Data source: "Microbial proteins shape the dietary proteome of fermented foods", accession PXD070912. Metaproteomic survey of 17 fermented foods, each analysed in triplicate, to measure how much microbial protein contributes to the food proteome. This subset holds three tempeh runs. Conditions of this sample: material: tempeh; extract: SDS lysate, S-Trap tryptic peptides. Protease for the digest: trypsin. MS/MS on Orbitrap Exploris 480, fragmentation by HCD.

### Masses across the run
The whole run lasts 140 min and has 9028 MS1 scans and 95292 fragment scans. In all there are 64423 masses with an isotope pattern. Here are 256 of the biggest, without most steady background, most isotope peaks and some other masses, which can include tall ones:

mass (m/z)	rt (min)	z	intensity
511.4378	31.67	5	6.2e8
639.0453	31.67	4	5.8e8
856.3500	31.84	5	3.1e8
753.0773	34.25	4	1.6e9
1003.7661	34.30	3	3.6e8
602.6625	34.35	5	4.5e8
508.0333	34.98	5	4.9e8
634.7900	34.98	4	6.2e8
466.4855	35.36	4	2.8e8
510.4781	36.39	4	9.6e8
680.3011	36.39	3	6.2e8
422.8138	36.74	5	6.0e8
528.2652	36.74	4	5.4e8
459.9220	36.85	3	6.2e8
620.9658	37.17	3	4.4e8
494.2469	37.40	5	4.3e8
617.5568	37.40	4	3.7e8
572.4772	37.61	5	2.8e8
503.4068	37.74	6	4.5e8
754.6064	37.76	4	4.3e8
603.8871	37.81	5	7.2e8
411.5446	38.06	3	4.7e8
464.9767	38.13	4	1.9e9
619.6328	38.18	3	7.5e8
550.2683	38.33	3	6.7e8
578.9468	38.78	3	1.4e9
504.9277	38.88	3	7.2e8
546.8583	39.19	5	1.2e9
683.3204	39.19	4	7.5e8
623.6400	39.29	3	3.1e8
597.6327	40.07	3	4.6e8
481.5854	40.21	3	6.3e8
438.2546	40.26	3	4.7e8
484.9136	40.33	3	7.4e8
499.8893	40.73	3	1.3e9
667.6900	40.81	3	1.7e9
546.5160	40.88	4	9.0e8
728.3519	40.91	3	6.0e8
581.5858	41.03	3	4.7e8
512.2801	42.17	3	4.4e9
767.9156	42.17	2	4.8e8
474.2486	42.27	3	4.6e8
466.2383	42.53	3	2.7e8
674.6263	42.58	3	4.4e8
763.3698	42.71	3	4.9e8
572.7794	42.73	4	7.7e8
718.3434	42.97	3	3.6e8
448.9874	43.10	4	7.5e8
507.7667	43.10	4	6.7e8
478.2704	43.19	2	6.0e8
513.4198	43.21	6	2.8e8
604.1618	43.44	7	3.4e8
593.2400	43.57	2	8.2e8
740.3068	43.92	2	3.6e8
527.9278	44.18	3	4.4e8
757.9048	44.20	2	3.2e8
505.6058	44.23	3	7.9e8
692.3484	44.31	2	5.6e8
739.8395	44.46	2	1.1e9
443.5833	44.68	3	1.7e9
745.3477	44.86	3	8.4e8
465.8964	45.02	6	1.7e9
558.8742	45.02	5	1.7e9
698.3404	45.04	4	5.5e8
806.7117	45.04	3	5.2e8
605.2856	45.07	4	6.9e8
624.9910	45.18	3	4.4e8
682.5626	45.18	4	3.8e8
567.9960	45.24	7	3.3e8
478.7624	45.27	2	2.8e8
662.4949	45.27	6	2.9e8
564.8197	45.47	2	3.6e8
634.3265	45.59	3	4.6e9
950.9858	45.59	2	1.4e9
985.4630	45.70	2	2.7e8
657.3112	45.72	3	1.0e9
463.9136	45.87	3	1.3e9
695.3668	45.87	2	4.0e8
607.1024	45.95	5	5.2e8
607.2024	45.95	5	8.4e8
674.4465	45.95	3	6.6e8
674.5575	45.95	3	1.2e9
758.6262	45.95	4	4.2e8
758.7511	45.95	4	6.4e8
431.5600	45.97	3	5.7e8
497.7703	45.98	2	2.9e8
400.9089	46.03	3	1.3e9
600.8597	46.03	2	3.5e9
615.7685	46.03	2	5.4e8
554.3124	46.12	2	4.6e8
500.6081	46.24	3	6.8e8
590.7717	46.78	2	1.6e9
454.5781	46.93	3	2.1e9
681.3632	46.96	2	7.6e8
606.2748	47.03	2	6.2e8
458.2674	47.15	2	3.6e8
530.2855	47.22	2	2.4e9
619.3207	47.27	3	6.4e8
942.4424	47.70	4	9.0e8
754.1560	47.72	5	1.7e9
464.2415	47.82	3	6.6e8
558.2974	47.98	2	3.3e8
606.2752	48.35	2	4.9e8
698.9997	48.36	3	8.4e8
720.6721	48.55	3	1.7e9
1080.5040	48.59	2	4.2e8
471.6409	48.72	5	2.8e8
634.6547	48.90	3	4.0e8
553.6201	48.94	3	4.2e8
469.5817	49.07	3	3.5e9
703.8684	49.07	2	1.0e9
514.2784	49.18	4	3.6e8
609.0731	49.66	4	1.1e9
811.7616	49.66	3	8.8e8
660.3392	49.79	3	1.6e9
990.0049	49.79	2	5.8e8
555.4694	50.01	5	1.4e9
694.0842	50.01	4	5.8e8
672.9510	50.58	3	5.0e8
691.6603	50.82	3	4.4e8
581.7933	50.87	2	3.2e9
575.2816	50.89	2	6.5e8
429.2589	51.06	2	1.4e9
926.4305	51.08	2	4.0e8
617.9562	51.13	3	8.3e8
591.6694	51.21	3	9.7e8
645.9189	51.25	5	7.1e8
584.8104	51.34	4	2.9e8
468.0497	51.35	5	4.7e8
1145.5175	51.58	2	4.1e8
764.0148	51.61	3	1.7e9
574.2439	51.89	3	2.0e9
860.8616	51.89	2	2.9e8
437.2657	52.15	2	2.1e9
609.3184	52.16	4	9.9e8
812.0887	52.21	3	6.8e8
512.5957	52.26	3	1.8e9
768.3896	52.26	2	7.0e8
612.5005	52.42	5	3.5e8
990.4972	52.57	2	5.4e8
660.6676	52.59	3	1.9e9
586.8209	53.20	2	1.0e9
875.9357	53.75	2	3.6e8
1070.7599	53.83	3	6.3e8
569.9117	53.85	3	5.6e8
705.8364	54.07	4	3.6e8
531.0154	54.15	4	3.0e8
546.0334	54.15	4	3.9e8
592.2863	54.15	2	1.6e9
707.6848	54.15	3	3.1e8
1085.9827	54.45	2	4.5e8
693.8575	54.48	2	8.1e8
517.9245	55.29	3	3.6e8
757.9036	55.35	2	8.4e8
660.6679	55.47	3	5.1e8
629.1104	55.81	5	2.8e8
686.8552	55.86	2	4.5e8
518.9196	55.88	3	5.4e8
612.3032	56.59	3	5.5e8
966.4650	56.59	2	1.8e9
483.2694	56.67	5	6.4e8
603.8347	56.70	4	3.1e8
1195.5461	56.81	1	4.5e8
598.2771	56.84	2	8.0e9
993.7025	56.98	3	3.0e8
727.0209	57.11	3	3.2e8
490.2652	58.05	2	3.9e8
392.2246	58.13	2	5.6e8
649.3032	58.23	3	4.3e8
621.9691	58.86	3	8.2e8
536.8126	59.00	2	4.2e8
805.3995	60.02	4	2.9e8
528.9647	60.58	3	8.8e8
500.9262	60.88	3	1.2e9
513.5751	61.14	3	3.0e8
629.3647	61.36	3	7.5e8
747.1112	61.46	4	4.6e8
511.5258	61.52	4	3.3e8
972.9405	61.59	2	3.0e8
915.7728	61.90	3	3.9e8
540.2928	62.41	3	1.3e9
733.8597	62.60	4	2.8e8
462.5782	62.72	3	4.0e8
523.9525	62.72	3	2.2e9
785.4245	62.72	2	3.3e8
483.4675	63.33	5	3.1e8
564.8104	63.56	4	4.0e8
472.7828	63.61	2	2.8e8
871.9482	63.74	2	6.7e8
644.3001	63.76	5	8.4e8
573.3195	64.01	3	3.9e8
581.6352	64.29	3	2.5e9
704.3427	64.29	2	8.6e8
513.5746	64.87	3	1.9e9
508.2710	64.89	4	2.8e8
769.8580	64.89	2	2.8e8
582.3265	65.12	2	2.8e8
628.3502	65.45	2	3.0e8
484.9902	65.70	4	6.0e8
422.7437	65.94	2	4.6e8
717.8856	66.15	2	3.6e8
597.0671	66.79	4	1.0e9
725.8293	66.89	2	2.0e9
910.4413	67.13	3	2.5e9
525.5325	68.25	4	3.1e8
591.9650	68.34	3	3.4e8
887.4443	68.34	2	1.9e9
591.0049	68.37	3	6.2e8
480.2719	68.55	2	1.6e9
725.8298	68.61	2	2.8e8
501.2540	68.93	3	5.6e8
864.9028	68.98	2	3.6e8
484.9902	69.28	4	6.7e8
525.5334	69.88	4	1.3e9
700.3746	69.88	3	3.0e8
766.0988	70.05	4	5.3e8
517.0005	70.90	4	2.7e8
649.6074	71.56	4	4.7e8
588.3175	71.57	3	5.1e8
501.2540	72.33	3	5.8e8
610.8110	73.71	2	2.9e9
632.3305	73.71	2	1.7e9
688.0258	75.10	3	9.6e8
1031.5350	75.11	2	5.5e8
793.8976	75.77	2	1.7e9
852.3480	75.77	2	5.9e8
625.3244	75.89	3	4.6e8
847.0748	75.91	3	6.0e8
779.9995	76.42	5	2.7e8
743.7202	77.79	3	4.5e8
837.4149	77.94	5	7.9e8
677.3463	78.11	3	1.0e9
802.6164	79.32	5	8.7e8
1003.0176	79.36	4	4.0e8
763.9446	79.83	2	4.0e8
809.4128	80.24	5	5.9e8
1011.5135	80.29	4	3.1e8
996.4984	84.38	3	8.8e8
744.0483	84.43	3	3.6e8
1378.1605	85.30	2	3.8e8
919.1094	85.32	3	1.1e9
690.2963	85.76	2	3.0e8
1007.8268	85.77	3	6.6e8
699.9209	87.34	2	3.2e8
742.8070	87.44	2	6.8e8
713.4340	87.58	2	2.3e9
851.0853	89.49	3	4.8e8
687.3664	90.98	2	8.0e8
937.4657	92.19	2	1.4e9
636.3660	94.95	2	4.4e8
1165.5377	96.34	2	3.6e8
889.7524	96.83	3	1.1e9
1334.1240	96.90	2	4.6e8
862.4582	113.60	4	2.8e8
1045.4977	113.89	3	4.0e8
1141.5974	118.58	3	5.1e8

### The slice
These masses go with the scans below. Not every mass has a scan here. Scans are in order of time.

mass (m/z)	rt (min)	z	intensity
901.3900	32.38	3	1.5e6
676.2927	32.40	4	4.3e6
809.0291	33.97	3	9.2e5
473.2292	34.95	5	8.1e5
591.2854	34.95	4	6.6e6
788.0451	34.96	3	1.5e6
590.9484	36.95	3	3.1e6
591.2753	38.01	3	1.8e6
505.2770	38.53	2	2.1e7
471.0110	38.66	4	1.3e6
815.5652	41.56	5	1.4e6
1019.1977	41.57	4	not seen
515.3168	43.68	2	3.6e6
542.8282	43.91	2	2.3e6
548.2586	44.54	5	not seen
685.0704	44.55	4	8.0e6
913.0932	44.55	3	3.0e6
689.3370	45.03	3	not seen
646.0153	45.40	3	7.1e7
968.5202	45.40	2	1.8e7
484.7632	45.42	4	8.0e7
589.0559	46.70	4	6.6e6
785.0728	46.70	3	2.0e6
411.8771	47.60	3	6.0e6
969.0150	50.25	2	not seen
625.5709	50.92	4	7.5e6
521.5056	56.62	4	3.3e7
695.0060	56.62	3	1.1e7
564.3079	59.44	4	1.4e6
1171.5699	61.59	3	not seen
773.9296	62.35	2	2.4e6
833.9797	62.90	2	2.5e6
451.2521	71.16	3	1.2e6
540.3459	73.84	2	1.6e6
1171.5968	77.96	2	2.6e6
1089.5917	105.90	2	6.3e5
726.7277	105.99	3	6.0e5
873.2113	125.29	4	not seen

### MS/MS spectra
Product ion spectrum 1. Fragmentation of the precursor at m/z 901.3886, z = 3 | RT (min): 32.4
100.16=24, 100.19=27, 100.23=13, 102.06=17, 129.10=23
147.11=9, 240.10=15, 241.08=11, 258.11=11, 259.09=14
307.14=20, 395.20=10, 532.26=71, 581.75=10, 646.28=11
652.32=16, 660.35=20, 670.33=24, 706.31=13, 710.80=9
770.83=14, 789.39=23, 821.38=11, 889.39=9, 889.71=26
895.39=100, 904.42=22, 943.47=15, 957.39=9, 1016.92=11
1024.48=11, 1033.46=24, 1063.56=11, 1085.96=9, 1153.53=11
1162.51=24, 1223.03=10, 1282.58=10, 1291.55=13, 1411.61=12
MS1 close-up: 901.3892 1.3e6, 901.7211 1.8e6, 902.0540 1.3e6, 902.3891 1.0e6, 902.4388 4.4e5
Peptide candidates:
1) EQQQRPQEEEEEEEDEKPQC(+57.02)K (0.99)
Assigned peaks: 102.06 = a1 | 129.10 = y1-H2O | 147.11 = y1 | 240.10 = b2-H2O | 241.08 = b2-NH3 | 258.11 = b2 | 259.09 = internal-EE | 307.14 = y2 | 395.20 = y6++ | 532.26 = y4 | 581.75 = y9++ | 646.28 = y10++ | 652.32 = b5-H2O | 660.35 = y5 | 670.33 = b5 | 706.31 = b11++ | 710.80 = y11++ | 770.83 = b12++ | 789.39 = y6 | 895.39 = prec-H2O+++ | 904.42 = y7 | 957.39 = b15++ | 1016.92 = y16++ | 1024.48 = b8 | 1033.46 = y8 | 1085.96 = b17++ | 1153.53 = b9 | 1162.51 = y9 | 1223.03 = y19++ | 1282.58 = b10 | 1291.55 = y10 | 1411.61 = b11

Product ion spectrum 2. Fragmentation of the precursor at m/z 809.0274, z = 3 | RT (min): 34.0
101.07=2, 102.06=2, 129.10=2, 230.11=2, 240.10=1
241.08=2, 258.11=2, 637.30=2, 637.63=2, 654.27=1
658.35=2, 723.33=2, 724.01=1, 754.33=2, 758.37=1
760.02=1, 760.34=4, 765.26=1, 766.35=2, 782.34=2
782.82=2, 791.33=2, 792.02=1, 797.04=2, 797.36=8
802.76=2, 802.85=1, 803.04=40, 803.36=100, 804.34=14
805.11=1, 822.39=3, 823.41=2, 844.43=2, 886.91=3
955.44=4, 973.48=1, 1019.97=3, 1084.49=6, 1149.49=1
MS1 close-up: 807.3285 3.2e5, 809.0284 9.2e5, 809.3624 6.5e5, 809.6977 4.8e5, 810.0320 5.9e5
Peptide candidates: no reliable match

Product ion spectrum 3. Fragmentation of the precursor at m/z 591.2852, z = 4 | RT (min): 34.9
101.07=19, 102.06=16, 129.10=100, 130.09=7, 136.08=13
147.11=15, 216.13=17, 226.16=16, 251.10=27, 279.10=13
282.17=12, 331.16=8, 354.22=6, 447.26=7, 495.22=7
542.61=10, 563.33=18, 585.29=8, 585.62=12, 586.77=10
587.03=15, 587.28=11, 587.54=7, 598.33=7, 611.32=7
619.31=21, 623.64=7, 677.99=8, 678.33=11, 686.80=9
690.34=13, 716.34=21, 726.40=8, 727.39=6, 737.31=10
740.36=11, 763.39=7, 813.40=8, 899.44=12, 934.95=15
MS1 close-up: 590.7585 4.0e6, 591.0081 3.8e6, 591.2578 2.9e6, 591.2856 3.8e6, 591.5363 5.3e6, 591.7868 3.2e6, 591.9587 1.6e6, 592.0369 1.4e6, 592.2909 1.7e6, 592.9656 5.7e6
Peptide candidates:
1) SKDYAGDTAQKTKDYAGDTAQK (0.90)
Assigned peaks: 101.07 = imm. Q | 129.10 = y1-H2O | 130.09 = y1-NH3 | 136.08 = imm. Y | 147.11 = y1 | 216.13 = b2 | 331.16 = b3 | 447.26 = y4 | 542.61 = y15+++ | 587.03 = prec-NH3++++ | 587.28 = prec-NH3++++ M+1 | 619.31 = y6 | 623.64 = y18+++ | 677.99 = y19+++ | 678.33 = y19+++ M+1 | 690.34 = y7 | 716.34 = y20+++ | 737.31 = b7 | 813.40 = y15++ | 899.44 = y17++ | 934.95 = y18++

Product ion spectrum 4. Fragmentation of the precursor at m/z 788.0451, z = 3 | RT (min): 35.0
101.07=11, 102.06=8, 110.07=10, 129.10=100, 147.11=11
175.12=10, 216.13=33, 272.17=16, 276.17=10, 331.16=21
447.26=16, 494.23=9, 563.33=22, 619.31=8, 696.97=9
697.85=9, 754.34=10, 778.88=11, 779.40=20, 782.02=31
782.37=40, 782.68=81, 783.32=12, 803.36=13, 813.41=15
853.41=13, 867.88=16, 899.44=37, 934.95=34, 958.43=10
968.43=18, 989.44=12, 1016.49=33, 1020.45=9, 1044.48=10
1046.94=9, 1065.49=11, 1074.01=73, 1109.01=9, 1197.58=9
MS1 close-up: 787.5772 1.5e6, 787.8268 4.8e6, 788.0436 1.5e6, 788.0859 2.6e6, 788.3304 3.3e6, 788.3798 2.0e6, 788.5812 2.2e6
The same neutral mass as scan 3, in a different charge state and at about the same time. The peaks in common include scan 3's b2, b3, y1, y4, y6, y15++, y17++ and y18++.
Peptide candidates:
1) SKDYAGDTAQKTKDYAGDTAQK (0.98)
Assigned peaks: 101.07 = imm. Q | 129.10 = y1-H2O | 147.11 = y1 | 216.13 = b2 | 331.16 = b3 | 447.26 = y4 | 494.23 = b4 | 619.31 = y6 | 697.85 = b13++ | 782.37 = prec-NH3+++ | 813.41 = y15++ | 853.41 = y8 | 899.44 = y17++ | 934.95 = y18++ | 958.43 = b18++ | 968.43 = y9 | 1016.49 = y19++ | 1044.48 = b20++ | 1065.49 = y20-NH3++ | 1074.01 = y20++ | 1197.58 = y11

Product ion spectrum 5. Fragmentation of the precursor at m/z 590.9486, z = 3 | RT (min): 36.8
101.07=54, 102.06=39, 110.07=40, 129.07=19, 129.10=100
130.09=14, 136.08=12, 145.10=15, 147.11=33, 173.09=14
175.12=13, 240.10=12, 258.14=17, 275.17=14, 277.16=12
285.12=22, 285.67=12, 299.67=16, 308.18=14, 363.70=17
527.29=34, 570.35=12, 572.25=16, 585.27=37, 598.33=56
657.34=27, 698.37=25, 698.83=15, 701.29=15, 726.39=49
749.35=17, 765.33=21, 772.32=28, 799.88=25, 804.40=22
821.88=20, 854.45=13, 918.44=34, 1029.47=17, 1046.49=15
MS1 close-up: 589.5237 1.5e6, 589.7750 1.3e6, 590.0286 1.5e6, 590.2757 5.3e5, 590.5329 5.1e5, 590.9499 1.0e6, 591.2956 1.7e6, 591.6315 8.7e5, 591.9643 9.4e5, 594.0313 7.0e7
Peptide candidates:
1) TATTYESVEGGENRTR (0.90)
Assigned peaks: 102.06 = imm. E | 136.08 = imm. Y | 145.10 = a2 | 173.09 = b2 | 175.12 = y1 | 585.27 = prec-NH3+++ | 657.34 = y5-H2O | 698.83 = y12++ | 749.35 = y13++ | 799.88 = y14++ | 918.44 = y8

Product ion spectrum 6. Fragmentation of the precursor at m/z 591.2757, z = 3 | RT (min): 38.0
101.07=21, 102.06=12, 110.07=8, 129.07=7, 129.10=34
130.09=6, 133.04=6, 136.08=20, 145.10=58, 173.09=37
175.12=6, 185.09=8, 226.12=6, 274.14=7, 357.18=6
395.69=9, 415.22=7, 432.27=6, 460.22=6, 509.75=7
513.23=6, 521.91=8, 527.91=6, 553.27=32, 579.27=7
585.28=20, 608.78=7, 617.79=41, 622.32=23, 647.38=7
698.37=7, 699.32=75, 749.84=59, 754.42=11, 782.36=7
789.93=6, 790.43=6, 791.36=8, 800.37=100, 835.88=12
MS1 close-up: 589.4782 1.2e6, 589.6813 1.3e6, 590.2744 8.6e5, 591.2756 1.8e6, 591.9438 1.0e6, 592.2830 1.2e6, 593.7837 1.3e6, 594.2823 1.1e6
Relative to scan 5, this peptide measures about 0.98 Da heavier. The peaks in common include that scan's b2 and y1. Shifted by that mass, divided by the ion's charge: that scan's y12++ to 699.32, y13++ to 749.84, y14++ to 800.37.
Peptide candidates:
1) TATTYESVEGGEN(+0.98)RTR (0.95)
Assigned peaks: 102.06 = imm. E | 136.08 = imm. Y | 145.10 = a2 | 173.09 = b2 | 175.12 = y1 | 274.14 = b3 | 357.18 = b4-H2O | 395.69 = y7++ | 432.27 = y3 | 460.22 = y8++ | 509.75 = y9++ | 553.27 = y10++ | 585.28 = prec-H2O+++ | 608.78 = y11-H2O++ | 617.79 = y11++ | 699.32 = y12++ | 749.84 = y13++ | 791.36 = y14-H2O++ | 800.37 = y14++ | 835.88 = y15++

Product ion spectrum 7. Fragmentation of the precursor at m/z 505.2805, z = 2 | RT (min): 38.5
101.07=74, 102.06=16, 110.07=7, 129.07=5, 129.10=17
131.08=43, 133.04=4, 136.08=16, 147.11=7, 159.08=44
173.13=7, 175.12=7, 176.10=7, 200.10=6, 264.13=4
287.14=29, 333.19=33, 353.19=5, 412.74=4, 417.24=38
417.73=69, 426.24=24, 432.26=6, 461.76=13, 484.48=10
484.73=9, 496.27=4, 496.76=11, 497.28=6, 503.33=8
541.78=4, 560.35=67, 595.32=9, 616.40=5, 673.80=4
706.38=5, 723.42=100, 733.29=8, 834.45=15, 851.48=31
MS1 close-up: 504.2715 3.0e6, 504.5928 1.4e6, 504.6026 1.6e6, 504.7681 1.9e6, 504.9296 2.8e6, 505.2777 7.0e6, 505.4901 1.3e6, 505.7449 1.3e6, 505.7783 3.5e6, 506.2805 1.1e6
Peptide candidates:
1) SAQYGSLRK (0.90)
Assigned peaks: 101.07 = imm. Q | 129.10 = y1-H2O | 131.08 = a2 | 136.08 = imm. Y | 147.11 = y1 | 159.08 = b2 | 200.10 = internal-AQ | 287.14 = b3 | 417.24 = y7-H2O++ | 417.73 = y7-NH3++ | 426.24 = y7++ | 461.76 = y8++ | 496.27 = prec-H2O++ | 496.76 = prec-NH3++ | 503.33 = y4 | 560.35 = y5 | 723.42 = y6 | 834.45 = y7-NH3 | 851.48 = y7

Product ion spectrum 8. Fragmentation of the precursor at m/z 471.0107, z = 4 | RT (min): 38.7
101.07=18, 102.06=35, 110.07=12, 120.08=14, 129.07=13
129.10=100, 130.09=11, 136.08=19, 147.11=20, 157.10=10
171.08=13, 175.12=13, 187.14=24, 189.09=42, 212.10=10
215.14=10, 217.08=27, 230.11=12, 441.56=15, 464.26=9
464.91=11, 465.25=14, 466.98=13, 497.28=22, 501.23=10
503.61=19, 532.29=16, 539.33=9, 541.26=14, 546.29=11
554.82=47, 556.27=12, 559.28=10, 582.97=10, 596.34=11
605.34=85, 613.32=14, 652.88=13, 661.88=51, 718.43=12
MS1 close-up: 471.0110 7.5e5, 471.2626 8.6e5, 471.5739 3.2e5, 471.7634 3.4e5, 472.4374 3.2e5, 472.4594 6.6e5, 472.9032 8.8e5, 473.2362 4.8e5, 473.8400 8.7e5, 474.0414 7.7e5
Peptide candidates:
1) SEGATILTGGSRPEHLKK (0.90)
Assigned peaks: 101.07 = internal-GA-CO | 102.06 = imm. E | 110.07 = imm. H | 129.07 = internal-GA | 129.10 = y1-H2O | 130.09 = y1-NH3 | 147.11 = y1 | 187.14 = internal-TI-CO | 189.09 = a2 | 212.10 = internal-GAT-H2O | 215.14 = internal-TI | 217.08 = b2 | 230.11 = internal-GAT | 541.26 = b6-H2O | 554.82 = y10++ | 559.28 = b6 | 596.34 = y11-H2O++ | 605.34 = y11++ | 652.88 = y12-H2O++ | 661.88 = y12++ | 718.43 = y13++

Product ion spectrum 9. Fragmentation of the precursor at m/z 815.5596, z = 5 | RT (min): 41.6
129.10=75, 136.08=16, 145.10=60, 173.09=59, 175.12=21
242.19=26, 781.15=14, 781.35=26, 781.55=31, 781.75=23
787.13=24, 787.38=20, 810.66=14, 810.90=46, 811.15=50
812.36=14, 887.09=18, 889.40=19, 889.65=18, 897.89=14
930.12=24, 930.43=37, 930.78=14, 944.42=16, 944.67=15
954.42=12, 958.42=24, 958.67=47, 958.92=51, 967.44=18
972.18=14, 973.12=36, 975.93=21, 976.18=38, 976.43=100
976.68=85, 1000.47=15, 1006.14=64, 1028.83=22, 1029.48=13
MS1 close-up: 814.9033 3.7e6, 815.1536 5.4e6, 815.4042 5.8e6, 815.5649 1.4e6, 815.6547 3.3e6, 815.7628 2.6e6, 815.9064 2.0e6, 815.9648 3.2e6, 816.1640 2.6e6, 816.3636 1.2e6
Peptide candidates:
1) TAAGGYSDDINKQHDTTNAYGVDTGRQHSSGGYDGDTNK (0.60)
Assigned peaks: 129.10 = y1-H2O | 136.08 = imm. Y | 145.10 = a2 | 173.09 = b2 | 781.15 = y37^5 | 781.35 = y15-NH3++ | 897.89 = y17++ | 975.93 = y19++

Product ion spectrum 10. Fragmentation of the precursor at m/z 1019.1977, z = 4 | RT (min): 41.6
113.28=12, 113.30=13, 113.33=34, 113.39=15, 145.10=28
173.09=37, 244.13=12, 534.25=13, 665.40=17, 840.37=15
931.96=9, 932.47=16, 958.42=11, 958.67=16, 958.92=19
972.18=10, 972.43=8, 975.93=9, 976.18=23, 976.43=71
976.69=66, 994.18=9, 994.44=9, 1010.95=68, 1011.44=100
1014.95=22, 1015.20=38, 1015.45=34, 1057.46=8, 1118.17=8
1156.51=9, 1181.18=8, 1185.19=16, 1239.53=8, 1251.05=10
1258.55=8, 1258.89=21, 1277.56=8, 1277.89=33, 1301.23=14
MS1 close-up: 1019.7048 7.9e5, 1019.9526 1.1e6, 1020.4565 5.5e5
Peptide candidates:
1) TAAGGYSDDINKQHDTTNAYGVDTGRQHSSGGYDGDTNK (0.90)
Assigned peaks: 145.10 = a2 | 173.09 = b2 | 244.13 = b3 | 534.25 = y5 | 840.37 = y16++ | 958.42 = y36++++ | 958.67 = y36++++ M+1 | 958.92 = y36++++ M+2 | 972.43 = b19-NH3++ | 975.93 = y19++ | 976.18 = y37++++ | 976.43 = y37++++ M+1 | 976.69 = y37++++ M+2 | 1014.95 = prec-NH3++++ | 1015.20 = prec-NH3++++ M+1 | 1015.45 = prec-NH3++++ M+2 | 1057.46 = y20++ | 1185.19 = y33+++ | 1239.53 = y34+++ | 1251.05 = y24++ | 1258.55 = y35+++ | 1258.89 = y35+++ M+1 | 1277.56 = y36+++ | 1277.89 = y36+++ M+1 | 1301.23 = y37+++

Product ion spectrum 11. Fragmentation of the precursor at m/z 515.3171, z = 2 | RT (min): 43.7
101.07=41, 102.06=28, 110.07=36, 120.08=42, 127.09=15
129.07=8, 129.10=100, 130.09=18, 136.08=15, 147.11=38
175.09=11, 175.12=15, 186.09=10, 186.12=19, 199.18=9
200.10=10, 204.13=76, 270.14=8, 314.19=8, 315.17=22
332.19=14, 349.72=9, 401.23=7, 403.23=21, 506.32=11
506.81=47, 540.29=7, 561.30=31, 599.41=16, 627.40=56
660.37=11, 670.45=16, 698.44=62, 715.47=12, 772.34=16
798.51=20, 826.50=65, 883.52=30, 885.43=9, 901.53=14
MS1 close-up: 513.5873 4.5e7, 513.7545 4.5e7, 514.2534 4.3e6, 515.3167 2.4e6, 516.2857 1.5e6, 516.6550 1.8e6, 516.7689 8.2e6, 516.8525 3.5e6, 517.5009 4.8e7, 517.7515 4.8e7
Peptide candidates:
1) RMIIIAQGK (0.99)
Assigned peaks: 101.07 = imm. Q | 129.10 = y1-H2O | 130.09 = y1-NH3 | 147.11 = y1 | 186.09 = internal-QG | 186.12 = y2-H2O | 200.10 = internal-AQ | 204.13 = y2 | 314.19 = y3-H2O | 315.17 = y3-NH3 | 332.19 = y3 | 349.72 = b6++ | 401.23 = b3 | 403.23 = y4 | 506.81 = prec-NH3++ | 599.41 = a5 | 627.40 = b5 | 670.45 = a6 | 698.44 = b6 | 798.51 = a7 | 826.50 = b7 | 883.52 = b8

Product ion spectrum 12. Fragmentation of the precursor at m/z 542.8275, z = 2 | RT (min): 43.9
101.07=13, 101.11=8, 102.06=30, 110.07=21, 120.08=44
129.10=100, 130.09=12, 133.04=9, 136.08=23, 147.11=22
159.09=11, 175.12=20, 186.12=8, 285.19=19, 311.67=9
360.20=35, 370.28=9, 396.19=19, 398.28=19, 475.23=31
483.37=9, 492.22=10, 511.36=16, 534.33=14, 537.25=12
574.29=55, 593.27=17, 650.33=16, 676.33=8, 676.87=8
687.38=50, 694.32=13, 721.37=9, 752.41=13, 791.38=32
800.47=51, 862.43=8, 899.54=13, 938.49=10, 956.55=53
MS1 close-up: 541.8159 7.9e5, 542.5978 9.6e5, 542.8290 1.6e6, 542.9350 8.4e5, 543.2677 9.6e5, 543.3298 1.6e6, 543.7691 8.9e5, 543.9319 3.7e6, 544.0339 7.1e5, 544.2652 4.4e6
Peptide candidates:
1) KGVLIVN(+0.98)NAR (0.98)
Assigned peaks: 101.11 = a1 | 175.12 = y1 | 186.12 = b2 | 285.19 = b3 | 360.20 = y3 | 370.28 = a4 | 398.28 = b4 | 475.23 = y4 | 483.37 = a5 | 511.36 = b5 | 574.29 = y5 | 687.38 = y6 | 800.47 = y7 | 899.54 = y8 | 956.55 = y9

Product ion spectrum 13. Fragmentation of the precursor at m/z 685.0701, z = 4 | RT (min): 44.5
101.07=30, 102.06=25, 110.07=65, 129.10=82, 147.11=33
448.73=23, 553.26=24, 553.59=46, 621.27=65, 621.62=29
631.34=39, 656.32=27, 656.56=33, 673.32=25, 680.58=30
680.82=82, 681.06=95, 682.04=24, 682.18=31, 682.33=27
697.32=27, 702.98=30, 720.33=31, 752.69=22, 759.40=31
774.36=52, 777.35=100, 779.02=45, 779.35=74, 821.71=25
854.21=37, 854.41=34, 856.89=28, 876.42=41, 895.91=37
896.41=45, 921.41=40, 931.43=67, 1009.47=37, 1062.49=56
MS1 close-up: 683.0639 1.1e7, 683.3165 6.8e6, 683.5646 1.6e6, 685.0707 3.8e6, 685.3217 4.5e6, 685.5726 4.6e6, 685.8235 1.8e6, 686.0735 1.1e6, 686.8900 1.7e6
Peptide candidates:
1) DRDFSVGVADQHQQEEHQLDQQK (0.99)
Assigned peaks: 101.07 = imm. Q | 102.06 = imm. E | 110.07 = imm. H | 129.10 = y1-H2O | 147.11 = y1 | 448.73 = y7++ | 631.34 = y5 | 656.32 = y22++++ | 656.56 = y22++++ M+1 | 673.32 = y17+++ | 680.82 = prec-NH3++++ | 681.06 = prec-NH3++++ M+1 | 697.32 = y11-NH3++ | 702.98 = b18+++ | 720.33 = b6 | 759.40 = y6 | 774.36 = y12++ | 777.35 = b7 | 779.02 = b20+++ | 779.35 = b20+++ M+1 | 821.71 = b21+++ | 856.89 = b15++ | 876.42 = b8 | 895.91 = y14++ | 896.41 = y14++ M+1 | 921.41 = b16++ | 931.43 = y15++ | 1009.47 = y17++ | 1062.49 = b10

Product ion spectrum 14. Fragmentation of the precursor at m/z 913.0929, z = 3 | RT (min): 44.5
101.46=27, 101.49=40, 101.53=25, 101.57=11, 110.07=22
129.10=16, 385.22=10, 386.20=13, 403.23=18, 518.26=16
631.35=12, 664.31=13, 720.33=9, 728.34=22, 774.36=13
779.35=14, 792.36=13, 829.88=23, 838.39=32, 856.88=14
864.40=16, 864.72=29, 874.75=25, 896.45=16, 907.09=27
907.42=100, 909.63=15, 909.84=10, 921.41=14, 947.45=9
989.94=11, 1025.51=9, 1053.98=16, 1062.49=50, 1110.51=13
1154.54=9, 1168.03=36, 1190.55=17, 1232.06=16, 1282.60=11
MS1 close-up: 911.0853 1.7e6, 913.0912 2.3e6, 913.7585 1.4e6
Same neutral mass as scan 13, at another charge and at about the same time. Recurring here: scan 13's b6, b10, b15++, b16++, y5 and y12++.
Peptide candidates:
1) DRDFSVGVADQHQQEEHQLDQQK (0.99)
Assigned peaks: 110.07 = imm. H | 129.10 = y1-H2O | 385.22 = y3-H2O | 386.20 = y3-NH3 | 403.23 = y3 | 518.26 = y4 | 631.35 = y5 | 664.31 = b12++ | 720.33 = b6 | 728.34 = b13++ | 774.36 = y12++ | 792.36 = b14++ | 829.88 = y13-NH3++ | 838.39 = y13++ | 856.88 = b15++ | 874.75 = y22+++ | 896.45 = y7 | 907.09 = prec-H2O+++ | 907.42 = prec-NH3+++ | 921.41 = b16++ | 947.45 = b9 | 989.94 = b17++ | 1025.51 = y8 | 1053.98 = b18++ | 1062.49 = b10 | 1110.51 = b19++ | 1154.54 = y9 | 1168.03 = b20++ | 1190.55 = b11 | 1232.06 = b21++ | 1282.60 = y10

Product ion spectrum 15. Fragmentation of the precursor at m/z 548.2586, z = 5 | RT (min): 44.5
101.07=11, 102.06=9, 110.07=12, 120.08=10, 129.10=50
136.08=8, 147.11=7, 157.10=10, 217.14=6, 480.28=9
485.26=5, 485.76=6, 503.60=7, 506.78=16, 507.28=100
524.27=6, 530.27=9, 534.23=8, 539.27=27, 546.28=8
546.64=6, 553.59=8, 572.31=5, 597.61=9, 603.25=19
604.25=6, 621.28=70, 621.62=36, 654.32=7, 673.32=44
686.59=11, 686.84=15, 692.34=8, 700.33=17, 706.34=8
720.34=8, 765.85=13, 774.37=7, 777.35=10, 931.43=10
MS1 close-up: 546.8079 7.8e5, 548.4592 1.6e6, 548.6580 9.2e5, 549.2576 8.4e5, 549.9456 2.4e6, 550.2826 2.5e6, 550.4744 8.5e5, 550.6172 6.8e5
Same neutral mass as scan 13, in a different charge state and at about the same time. The peaks in common include that scan's b6, b7, y1, y12++, y15++ and y17+++.
Peptide candidates:
1) DRDFSVGVADQHQQEEHQLDQQK (0.90)
Assigned peaks: 101.07 = imm. Q | 102.06 = imm. E | 110.07 = imm. H | 120.08 = imm. F | 129.10 = y1-H2O | 147.11 = y1 | 534.23 = b4 | 597.61 = y14+++ | 603.25 = b5-H2O | 654.32 = y16+++ | 673.32 = y17+++ | 692.34 = a6 | 706.34 = y18+++ | 720.34 = b6 | 765.85 = y12-NH3++ | 774.37 = y12++ | 777.35 = b7 | 931.43 = y15++

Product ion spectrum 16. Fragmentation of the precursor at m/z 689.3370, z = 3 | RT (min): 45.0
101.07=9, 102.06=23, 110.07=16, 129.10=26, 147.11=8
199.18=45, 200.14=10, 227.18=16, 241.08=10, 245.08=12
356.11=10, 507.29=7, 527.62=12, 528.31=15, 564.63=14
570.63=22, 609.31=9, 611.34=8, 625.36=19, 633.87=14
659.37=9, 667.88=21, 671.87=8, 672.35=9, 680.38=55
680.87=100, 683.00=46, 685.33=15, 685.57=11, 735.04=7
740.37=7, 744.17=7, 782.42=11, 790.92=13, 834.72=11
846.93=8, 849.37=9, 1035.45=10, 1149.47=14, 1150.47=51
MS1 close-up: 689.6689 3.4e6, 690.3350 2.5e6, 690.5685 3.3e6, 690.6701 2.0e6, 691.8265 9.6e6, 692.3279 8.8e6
Peptide candidates:
1) EEDEGEQ(-17.03)PRPFPFPRPR (0.35)
Assigned peaks: 102.06 = a1 | 241.08 = b2-H2O | 356.11 = b3-H2O | 507.29 = y8++ | 625.36 = y10-NH3++ | 633.87 = y10++ | 680.87 = y11-NH3++ | 782.42 = y13++ | 846.93 = y14++ | 1150.47 = b10

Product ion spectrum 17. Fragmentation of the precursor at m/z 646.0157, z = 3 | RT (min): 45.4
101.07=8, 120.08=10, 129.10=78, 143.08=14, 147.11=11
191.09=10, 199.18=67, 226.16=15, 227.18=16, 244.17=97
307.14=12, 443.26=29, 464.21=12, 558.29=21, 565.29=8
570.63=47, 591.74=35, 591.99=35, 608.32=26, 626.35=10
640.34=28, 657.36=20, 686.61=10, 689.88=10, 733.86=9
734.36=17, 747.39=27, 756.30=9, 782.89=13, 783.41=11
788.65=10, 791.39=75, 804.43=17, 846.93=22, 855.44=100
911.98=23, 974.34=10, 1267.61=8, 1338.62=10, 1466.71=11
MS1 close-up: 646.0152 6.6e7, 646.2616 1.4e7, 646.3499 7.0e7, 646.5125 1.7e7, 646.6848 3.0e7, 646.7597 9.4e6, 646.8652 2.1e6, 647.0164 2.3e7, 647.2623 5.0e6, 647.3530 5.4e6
Peptide candidates:
1) LLKNQRESYFVDAQPK (0.99)
Assigned peaks: 101.07 = imm. Q | 120.08 = imm. F | 129.10 = y1-H2O | 147.11 = y1 | 199.18 = a2 | 226.16 = b4-H2O++ | 227.18 = b2 | 244.17 = y2 | 443.26 = y4 | 558.29 = y5 | 570.63 = y14+++ | 608.32 = y15+++ | 640.34 = b10++ | 657.36 = y6 | 689.88 = b11++ | 734.36 = y12++ | 747.39 = b12++ | 791.39 = y13++ | 804.43 = y7 | 855.44 = y14++ | 911.98 = y15++

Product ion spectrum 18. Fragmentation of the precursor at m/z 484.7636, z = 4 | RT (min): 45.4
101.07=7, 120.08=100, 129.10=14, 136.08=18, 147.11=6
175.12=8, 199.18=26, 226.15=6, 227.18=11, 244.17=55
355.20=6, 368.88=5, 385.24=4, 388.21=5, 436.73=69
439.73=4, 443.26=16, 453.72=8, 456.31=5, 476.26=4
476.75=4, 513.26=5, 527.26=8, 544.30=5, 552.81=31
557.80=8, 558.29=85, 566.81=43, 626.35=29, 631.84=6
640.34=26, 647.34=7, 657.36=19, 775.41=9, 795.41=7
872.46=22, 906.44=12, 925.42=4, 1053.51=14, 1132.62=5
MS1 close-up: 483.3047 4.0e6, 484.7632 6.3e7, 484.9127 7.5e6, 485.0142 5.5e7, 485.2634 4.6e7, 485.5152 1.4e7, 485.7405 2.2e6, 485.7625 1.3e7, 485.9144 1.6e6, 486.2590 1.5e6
The same neutral mass as scan 17, in a different charge state and at about the same time. The peaks in common include that scan's b2, b10++, y1, y2, y4, y5 and y6.
Peptide candidates:
1) LLKNQRESYFVDAQPK (0.90)
Assigned peaks: 101.07 = imm. Q | 120.08 = imm. F | 129.10 = y1-H2O | 136.08 = imm. Y | 147.11 = y1 | 199.18 = a2 | 226.15 = b4-H2O++ | 227.18 = b2 | 244.17 = y2 | 355.20 = y3-NH3 | 443.26 = y4 | 557.80 = b9-H2O++ | 558.29 = y5 | 566.81 = b9++ | 640.34 = b10++ | 657.36 = y6 | 1132.62 = b9

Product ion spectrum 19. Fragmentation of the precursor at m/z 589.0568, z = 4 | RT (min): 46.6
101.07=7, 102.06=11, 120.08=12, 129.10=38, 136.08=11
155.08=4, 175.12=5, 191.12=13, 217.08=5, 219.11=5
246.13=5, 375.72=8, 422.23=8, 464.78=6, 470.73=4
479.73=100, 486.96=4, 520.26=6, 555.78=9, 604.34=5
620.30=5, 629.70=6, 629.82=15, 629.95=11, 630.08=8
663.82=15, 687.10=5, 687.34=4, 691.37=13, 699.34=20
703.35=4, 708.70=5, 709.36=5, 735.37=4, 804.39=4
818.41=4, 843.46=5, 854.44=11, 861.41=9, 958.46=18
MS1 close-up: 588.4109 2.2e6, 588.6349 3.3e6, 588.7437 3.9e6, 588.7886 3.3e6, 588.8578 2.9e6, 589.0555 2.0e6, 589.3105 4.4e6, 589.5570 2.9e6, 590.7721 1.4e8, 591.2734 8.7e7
Peptide candidates:
1) TKEKLQDIASEAGQYSTEKAR (0.99)
Assigned peaks: 101.07 = imm. Q | 102.06 = imm. E | 136.08 = imm. Y | 175.12 = y1 | 422.23 = b7++ | 520.26 = y9++ | 555.78 = y10++ | 604.34 = y5 | 620.30 = y11++ | 663.82 = y12++ | 691.37 = y6 | 699.34 = y13++ | 703.35 = b19+++ | 708.70 = y19+++ | 804.39 = y15-H2O++ | 843.46 = b7 | 854.44 = y7

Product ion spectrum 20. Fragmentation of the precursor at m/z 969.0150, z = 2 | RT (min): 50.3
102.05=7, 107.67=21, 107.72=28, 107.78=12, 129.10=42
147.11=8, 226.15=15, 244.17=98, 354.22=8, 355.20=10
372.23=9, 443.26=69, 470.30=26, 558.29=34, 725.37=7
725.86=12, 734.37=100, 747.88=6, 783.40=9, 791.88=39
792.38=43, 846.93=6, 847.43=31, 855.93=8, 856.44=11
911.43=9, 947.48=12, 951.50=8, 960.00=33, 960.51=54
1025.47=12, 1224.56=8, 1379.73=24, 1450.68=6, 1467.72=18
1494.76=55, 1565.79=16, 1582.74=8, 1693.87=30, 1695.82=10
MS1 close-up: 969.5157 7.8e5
Compared with scan 18, this peptide measures about 0.99 Da heavier. Recurring here: scan 18's y1, y2, y4 and y5.
Peptide candidates:
1) LLKN(+0.98)QRESYFVDAQPK (0.99)
Assigned peaks: 102.05 = imm. E | 129.10 = y1-H2O | 147.11 = y1 | 226.15 = y2-H2O | 244.17 = y2 | 354.22 = y3-H2O | 355.20 = y3-NH3 | 372.23 = y3 | 443.26 = y4 | 470.30 = b4 | 558.29 = y5 | 725.37 = y12-H2O++ | 734.37 = y12++ | 747.88 = b12++ | 783.40 = b13++ | 791.88 = y13++ | 792.38 = y13++ M+1 | 846.93 = y14-H2O++ | 847.43 = b14++ | 855.93 = y14++ | 960.00 = prec-H2O++ | 960.51 = prec-H2O++ M+1 | 1379.73 = b11 | 1467.72 = y12 | 1494.76 = b12 | 1565.79 = b13 | 1582.74 = y13

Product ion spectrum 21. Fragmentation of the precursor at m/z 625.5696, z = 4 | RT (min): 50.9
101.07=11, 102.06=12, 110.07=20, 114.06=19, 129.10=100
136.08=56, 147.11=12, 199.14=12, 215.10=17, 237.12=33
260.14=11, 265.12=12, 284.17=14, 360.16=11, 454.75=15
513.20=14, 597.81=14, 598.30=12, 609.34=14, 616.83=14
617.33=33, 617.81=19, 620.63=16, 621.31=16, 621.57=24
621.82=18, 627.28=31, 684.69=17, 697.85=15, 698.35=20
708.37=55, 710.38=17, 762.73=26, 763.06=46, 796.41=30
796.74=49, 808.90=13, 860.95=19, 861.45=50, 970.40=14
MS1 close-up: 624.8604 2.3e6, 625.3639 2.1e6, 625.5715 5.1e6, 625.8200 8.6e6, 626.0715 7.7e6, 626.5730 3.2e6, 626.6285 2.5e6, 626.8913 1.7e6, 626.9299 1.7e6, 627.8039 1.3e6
Peptide candidates:
1) (+42.01)-ATYAAMKPTKPGLEESQEQIHK (0.90)
Assigned peaks: 101.07 = imm. Q | 102.06 = imm. E | 110.07 = imm. H | 114.06 = b1 | 129.10 = y1-H2O | 136.08 = imm. Y | 147.11 = y1 | 215.10 = b2 | 284.17 = y2 | 360.16 = b3-H2O | 621.31 = prec-NH3++++ | 621.82 = b12-NH3++ | 697.85 = y12++ | 698.35 = y12++ M+1 | 860.95 = y15++

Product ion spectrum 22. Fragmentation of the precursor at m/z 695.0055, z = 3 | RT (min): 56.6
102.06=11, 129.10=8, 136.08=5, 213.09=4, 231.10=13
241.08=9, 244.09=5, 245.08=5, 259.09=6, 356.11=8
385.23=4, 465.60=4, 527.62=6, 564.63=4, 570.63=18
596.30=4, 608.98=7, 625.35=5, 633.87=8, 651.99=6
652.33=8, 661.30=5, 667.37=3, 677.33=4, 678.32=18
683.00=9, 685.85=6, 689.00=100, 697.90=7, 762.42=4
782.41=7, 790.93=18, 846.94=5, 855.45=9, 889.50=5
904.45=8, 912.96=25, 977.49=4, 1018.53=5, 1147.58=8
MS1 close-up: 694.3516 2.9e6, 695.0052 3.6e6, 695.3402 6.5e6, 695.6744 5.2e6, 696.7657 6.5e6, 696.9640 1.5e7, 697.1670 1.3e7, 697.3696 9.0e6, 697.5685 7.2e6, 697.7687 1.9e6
Peptide candidates:
1) EEDEGEQPRPFPFPRPR (0.99)
Assigned peaks: 102.06 = a1 | 231.10 = a2 | 241.08 = b2-H2O | 245.08 = internal-ED | 259.09 = b2 | 356.11 = b3-H2O | 385.23 = y6++ | 570.63 = y14+++ | 608.98 = y15+++ | 625.35 = y10-NH3++ | 633.87 = y10++ | 651.99 = y16+++ | 652.33 = y16+++ M+1 | 689.00 = prec-H2O+++ | 697.90 = y11++ | 762.42 = y12++ | 782.41 = y13-NH3++ | 790.93 = y13++ | 846.94 = y14-NH3++ | 855.45 = y14++ | 904.45 = y15-NH3++ | 912.96 = y15++ | 977.49 = y16++

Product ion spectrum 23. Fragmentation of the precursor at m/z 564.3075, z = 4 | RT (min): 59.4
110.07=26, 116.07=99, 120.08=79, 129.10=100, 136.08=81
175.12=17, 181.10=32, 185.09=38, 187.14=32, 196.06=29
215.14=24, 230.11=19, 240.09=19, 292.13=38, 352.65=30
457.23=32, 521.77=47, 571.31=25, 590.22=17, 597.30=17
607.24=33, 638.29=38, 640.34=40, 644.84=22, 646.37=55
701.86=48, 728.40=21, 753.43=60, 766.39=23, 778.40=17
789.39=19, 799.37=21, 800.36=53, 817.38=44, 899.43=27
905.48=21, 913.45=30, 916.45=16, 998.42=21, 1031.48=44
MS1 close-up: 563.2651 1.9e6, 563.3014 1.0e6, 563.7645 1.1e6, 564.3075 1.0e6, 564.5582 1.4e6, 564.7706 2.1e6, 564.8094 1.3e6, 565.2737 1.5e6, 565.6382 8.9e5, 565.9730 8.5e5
Peptide candidates:
1) ASIRPDIVNFVHSNISKNSR (0.90)
Assigned peaks: 110.07 = imm. H | 120.08 = imm. F | 175.12 = y1 | 521.77 = y9++ | 571.31 = y10++ | 640.34 = b6 | 644.84 = y11++ | 701.86 = y12++ | 728.40 = y19+++ | 753.43 = b7 | 905.48 = y8

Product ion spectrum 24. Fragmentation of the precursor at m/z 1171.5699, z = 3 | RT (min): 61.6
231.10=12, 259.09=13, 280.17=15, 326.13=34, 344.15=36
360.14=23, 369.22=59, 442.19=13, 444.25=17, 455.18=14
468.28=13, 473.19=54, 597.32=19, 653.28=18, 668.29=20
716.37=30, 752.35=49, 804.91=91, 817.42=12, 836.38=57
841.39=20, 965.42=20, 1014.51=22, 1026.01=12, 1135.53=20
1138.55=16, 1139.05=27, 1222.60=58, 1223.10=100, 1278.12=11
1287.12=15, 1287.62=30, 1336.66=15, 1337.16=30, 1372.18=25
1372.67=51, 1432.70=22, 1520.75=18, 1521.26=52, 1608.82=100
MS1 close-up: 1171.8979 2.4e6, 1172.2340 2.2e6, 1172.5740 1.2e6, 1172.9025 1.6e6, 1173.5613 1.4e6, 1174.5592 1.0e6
Peptide candidates:
1) (+42.01)-ATEEPTVAVEPAPEPASADPPPEEKEETKPEAK (0.90)
Assigned peaks: 231.10 = internal-TE | 259.09 = internal-EE | 326.13 = b3-H2O | 344.15 = b3 | 360.14 = internal-TEE | 442.19 = internal-PASAD | 444.25 = y4 | 455.18 = b4-H2O | 468.28 = internal-PTVAV | 473.19 = b4 | 597.32 = internal-PTVAVE | 653.28 = b6-H2O | 752.35 = b7-H2O | 804.91 = y14++ | 841.39 = b8 | 1138.55 = y21++ | 1139.05 = y21++ M+1 | 1222.60 = y23++ | 1223.10 = y23++ M+1 | 1278.12 = y24-H2O++ | 1287.12 = y24++ | 1287.62 = y24++ M+1 | 1336.66 = y25++ | 1337.16 = y25++ M+1 | 1372.18 = y26++ | 1372.67 = y26++ M+1 | 1520.75 = y29++ | 1521.26 = y29++ M+1 | 1608.82 = y14

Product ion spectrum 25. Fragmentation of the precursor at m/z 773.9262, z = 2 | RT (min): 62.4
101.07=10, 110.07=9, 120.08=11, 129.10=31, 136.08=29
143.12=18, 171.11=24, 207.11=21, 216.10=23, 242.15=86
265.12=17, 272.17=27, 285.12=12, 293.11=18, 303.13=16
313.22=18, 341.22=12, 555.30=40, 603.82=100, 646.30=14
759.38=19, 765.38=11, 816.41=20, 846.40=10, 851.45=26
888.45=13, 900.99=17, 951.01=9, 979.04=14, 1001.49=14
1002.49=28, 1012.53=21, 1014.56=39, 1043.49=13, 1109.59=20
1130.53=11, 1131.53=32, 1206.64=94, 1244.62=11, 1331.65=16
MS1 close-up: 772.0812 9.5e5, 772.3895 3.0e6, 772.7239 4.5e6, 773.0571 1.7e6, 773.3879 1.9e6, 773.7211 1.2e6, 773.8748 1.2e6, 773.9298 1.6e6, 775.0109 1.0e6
Peptide candidates:
1) AVAVPPPVPAAAEETK (0.90)
Assigned peaks: 129.10 = y1-H2O | 143.12 = a2 | 171.11 = b2 | 242.15 = b3 | 313.22 = a4 | 341.22 = b4 | 555.30 = y11++ | 603.82 = y12++ | 816.41 = y8 | 1012.53 = y10 | 1109.59 = y11 | 1206.64 = y12

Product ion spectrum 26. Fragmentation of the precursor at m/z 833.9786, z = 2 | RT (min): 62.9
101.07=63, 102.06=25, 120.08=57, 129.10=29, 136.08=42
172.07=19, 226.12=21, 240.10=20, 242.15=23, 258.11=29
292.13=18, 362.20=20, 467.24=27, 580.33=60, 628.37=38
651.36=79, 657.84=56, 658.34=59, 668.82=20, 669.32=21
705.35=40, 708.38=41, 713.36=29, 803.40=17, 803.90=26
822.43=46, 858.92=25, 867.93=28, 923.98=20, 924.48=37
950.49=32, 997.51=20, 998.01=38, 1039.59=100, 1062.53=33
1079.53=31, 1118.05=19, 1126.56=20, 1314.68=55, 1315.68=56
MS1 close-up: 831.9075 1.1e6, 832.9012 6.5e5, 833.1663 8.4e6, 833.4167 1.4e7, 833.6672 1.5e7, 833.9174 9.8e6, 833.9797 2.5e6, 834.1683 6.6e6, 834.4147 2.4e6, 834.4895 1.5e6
Peptide candidates:
1) KSELAVPTAPQVSLAR (0.60)
Assigned peaks: 101.07 = imm. Q | 102.06 = imm. E | 628.37 = b6 | 708.38 = b7-NH3 | 1039.59 = y10
Looks chimeric with: RFYLAGNQEQEFLQYQPQKQQGGTQSQK/4 at m/z 833.16, with 362.20 = y3 | 467.24 = b3 | 580.33 = b4 | 651.36 = b5 | 705.35 = y7 | 822.43 = b7 | 950.49 = b8 | 1079.53 = b9 | 1314.68 = y12

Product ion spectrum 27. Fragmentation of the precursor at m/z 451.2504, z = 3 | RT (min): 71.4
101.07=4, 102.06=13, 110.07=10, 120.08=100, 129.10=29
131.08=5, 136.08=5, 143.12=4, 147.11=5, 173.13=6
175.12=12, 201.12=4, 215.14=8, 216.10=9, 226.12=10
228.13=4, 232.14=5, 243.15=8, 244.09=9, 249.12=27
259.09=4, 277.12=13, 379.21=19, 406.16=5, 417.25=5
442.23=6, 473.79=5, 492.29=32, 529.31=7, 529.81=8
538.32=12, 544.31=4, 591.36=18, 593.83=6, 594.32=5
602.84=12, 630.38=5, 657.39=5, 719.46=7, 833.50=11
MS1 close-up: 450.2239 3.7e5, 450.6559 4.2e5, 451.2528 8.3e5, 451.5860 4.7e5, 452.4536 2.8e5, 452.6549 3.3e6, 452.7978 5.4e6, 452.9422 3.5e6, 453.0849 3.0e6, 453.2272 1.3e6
Peptide candidates:
1) FEEINKVLFGR (0.99)
Assigned peaks: 102.06 = imm. E | 120.08 = imm. F | 175.12 = y1 | 228.13 = internal-IN | 232.14 = y2 | 243.15 = internal-NK | 249.12 = a2 | 259.09 = internal-EE | 277.12 = b2 | 379.21 = y3 | 406.16 = b3 | 417.25 = y7++ | 473.79 = y8++ | 492.29 = y4 | 529.31 = y9-H2O++ | 529.81 = y9-NH3++ | 538.32 = y9++ | 591.36 = y5 | 593.83 = y10-H2O++ | 594.32 = y10-NH3++ | 602.84 = y10++ | 719.46 = y6 | 833.50 = y7

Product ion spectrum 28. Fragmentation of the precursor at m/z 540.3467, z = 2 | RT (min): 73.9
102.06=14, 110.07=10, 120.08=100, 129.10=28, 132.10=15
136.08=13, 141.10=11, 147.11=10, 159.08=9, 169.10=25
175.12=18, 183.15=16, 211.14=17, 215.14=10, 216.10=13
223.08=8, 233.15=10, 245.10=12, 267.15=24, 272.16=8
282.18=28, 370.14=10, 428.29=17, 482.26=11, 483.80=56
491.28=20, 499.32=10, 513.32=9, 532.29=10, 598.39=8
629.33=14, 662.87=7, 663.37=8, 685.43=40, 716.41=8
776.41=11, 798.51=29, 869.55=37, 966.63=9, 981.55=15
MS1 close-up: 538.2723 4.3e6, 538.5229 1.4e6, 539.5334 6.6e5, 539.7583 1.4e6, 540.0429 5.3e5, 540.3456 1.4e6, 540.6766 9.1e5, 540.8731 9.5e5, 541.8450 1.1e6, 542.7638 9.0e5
Peptide candidates:
1) LPALSVAPALK (0.99)
Assigned peaks: 129.10 = y1-H2O | 147.11 = y1 | 183.15 = a2 | 211.14 = b2 | 272.16 = internal-ALS | 282.18 = b3 | 428.29 = y4 | 483.80 = y10++ | 499.32 = y5 | 598.39 = y6 | 685.43 = y7 | 798.51 = y8 | 869.55 = y9

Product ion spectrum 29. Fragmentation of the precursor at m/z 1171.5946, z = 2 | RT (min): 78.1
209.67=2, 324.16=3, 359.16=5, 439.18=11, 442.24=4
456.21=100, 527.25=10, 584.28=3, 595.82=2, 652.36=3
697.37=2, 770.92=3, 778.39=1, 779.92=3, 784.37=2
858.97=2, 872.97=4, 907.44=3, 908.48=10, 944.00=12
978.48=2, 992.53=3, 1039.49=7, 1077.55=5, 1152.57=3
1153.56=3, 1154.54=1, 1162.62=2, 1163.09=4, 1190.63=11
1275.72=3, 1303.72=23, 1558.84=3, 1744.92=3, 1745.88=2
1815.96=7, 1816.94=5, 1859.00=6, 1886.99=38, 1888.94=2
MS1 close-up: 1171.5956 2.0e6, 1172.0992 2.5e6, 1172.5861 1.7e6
Peptide candidates:
1) RAVDAQHEAVILPSAWAAPPEN (0.99)
Assigned peaks: 324.16 = internal-PPE | 359.16 = y3 | 439.18 = y4-NH3 | 442.24 = b4 | 456.21 = y4 | 527.25 = y5 | 584.28 = internal-PSAWAA | 595.82 = b11++ | 652.36 = b12++ | 770.92 = b15-H2O++ | 778.39 = b7 | 779.92 = b15++ | 784.37 = y7 | 872.97 = b16++ | 907.44 = b8 | 908.48 = b17++ | 944.00 = b18++ | 978.48 = b9 | 992.53 = b19++ | 1039.49 = y10 | 1077.55 = b10 | 1152.57 = y11 | 1163.09 = prec-NH3++ | 1190.63 = b11 | 1275.72 = a12 | 1303.72 = b12 | 1558.84 = b15 | 1744.92 = b16 | 1815.96 = b17 | 1859.00 = a18 | 1886.99 = b18

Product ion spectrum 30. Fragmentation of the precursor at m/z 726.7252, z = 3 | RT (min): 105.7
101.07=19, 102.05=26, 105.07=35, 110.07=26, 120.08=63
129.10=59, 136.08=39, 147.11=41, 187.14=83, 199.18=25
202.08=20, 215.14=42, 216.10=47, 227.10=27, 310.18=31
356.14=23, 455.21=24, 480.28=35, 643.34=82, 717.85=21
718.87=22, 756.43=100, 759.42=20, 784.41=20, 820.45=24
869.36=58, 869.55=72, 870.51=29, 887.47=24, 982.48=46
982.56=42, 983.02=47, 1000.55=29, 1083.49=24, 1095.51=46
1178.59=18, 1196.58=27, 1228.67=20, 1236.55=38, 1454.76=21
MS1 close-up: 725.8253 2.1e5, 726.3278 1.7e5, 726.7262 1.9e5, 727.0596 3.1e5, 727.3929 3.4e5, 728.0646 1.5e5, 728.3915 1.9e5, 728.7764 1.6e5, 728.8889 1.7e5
Peptide candidates:
1) TLPPTQSNEDLLILYGLYK (0.90)
Assigned peaks: 101.07 = imm. Q | 102.05 = imm. E | 129.10 = y1-H2O | 136.08 = imm. Y | 147.11 = y1 | 187.14 = a2 | 215.14 = b2 | 310.18 = y2 | 480.28 = y4 | 643.34 = y5 | 756.43 = y6 | 1083.49 = b10 | 1196.58 = b11

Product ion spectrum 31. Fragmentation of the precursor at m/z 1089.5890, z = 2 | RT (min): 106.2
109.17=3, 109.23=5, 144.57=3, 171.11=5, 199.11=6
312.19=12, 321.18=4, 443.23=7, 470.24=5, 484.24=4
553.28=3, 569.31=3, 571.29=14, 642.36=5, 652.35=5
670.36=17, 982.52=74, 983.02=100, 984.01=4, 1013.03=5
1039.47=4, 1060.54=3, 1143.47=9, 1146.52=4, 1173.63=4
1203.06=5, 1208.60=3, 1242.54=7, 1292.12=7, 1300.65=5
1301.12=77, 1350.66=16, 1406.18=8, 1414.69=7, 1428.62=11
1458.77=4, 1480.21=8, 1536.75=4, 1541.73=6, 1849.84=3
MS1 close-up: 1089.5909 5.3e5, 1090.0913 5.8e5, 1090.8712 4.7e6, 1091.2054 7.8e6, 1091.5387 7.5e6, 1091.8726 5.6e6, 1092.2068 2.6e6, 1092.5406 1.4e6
Peptide candidates:
1) TLPPTQSNEDLLILYGLYK (0.60)
Assigned peaks: 312.19 = b3 | 982.52 = y17++ | 983.02 = y17++ M+1

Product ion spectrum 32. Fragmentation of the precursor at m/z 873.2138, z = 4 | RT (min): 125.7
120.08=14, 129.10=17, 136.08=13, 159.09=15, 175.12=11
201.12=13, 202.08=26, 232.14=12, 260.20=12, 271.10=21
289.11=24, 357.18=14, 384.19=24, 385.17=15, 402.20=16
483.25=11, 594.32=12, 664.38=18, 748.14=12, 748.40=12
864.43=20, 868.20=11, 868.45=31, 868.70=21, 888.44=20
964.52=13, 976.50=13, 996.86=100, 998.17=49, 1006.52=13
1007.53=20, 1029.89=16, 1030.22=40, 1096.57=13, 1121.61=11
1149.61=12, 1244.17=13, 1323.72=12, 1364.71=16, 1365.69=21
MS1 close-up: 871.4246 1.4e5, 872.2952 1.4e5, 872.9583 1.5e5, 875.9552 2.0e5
Peptide candidates: no reliable match

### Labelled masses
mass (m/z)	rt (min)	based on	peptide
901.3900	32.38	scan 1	EQQQRPQEEEEEEEDEKPQC(+57.02)K
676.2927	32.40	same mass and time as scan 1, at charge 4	EQQQRPQEEEEEEEDEKPQC(+57.02)K
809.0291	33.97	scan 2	unassigned
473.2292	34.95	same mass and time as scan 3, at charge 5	SKDYAGDTAQKTKDYAGDTAQK
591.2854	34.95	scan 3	SKDYAGDTAQKTKDYAGDTAQK
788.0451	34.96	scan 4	SKDYAGDTAQKTKDYAGDTAQK
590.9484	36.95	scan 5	TATTYESVEGGENRTR
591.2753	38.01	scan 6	TATTYESVEGGEN(+0.98)RTR
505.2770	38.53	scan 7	SAQYGSLRK
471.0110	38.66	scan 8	SEGATILTGGSRPEHLKK
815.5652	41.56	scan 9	TAAGGYSDDINKQHDTTNAYGVDTGRQHSSGGYDGDTNK (uncertain)
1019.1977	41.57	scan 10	TAAGGYSDDINKQHDTTNAYGVDTGRQHSSGGYDGDTNK
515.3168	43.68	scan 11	RMIIIAQGK
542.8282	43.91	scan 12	KGVLIVN(+0.98)NAR
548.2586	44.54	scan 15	DRDFSVGVADQHQQEEHQLDQQK
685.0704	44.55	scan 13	DRDFSVGVADQHQQEEHQLDQQK
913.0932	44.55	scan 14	DRDFSVGVADQHQQEEHQLDQQK
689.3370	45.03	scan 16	EEDEGEQ(-17.03)PRPFPFPRPR (only a guess)
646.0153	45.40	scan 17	LLKNQRESYFVDAQPK
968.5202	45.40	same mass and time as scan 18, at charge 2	LLKNQRESYFVDAQPK
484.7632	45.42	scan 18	LLKNQRESYFVDAQPK
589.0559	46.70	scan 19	TKEKLQDIASEAGQYSTEKAR
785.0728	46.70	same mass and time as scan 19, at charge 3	TKEKLQDIASEAGQYSTEKAR
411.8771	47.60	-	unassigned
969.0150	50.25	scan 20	LLKN(+0.98)QRESYFVDAQPK
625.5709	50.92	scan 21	(+42.01)-ATYAAMKPTKPGLEESQEQIHK
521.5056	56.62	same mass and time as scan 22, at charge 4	EEDEGEQPRPFPFPRPR
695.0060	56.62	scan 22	EEDEGEQPRPFPFPRPR
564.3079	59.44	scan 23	ASIRPDIVNFVHSNISKNSR
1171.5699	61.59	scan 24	(+42.01)-ATEEPTVAVEPAPEPASADPPPEEKEETKPEAK
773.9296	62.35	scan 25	AVAVPPPVPAAAEETK
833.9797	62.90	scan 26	KSELAVPTAPQVSLAR (uncertain)
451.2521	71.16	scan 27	FEEINKVLFGR
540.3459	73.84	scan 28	LPALSVAPALK
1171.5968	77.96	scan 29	RAVDAQHEAVILPSAWAAPPEN
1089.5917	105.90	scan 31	TLPPTQSNEDLLILYGLYK (uncertain)
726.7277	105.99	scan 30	TLPPTQSNEDLLILYGLYK
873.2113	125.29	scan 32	unassigned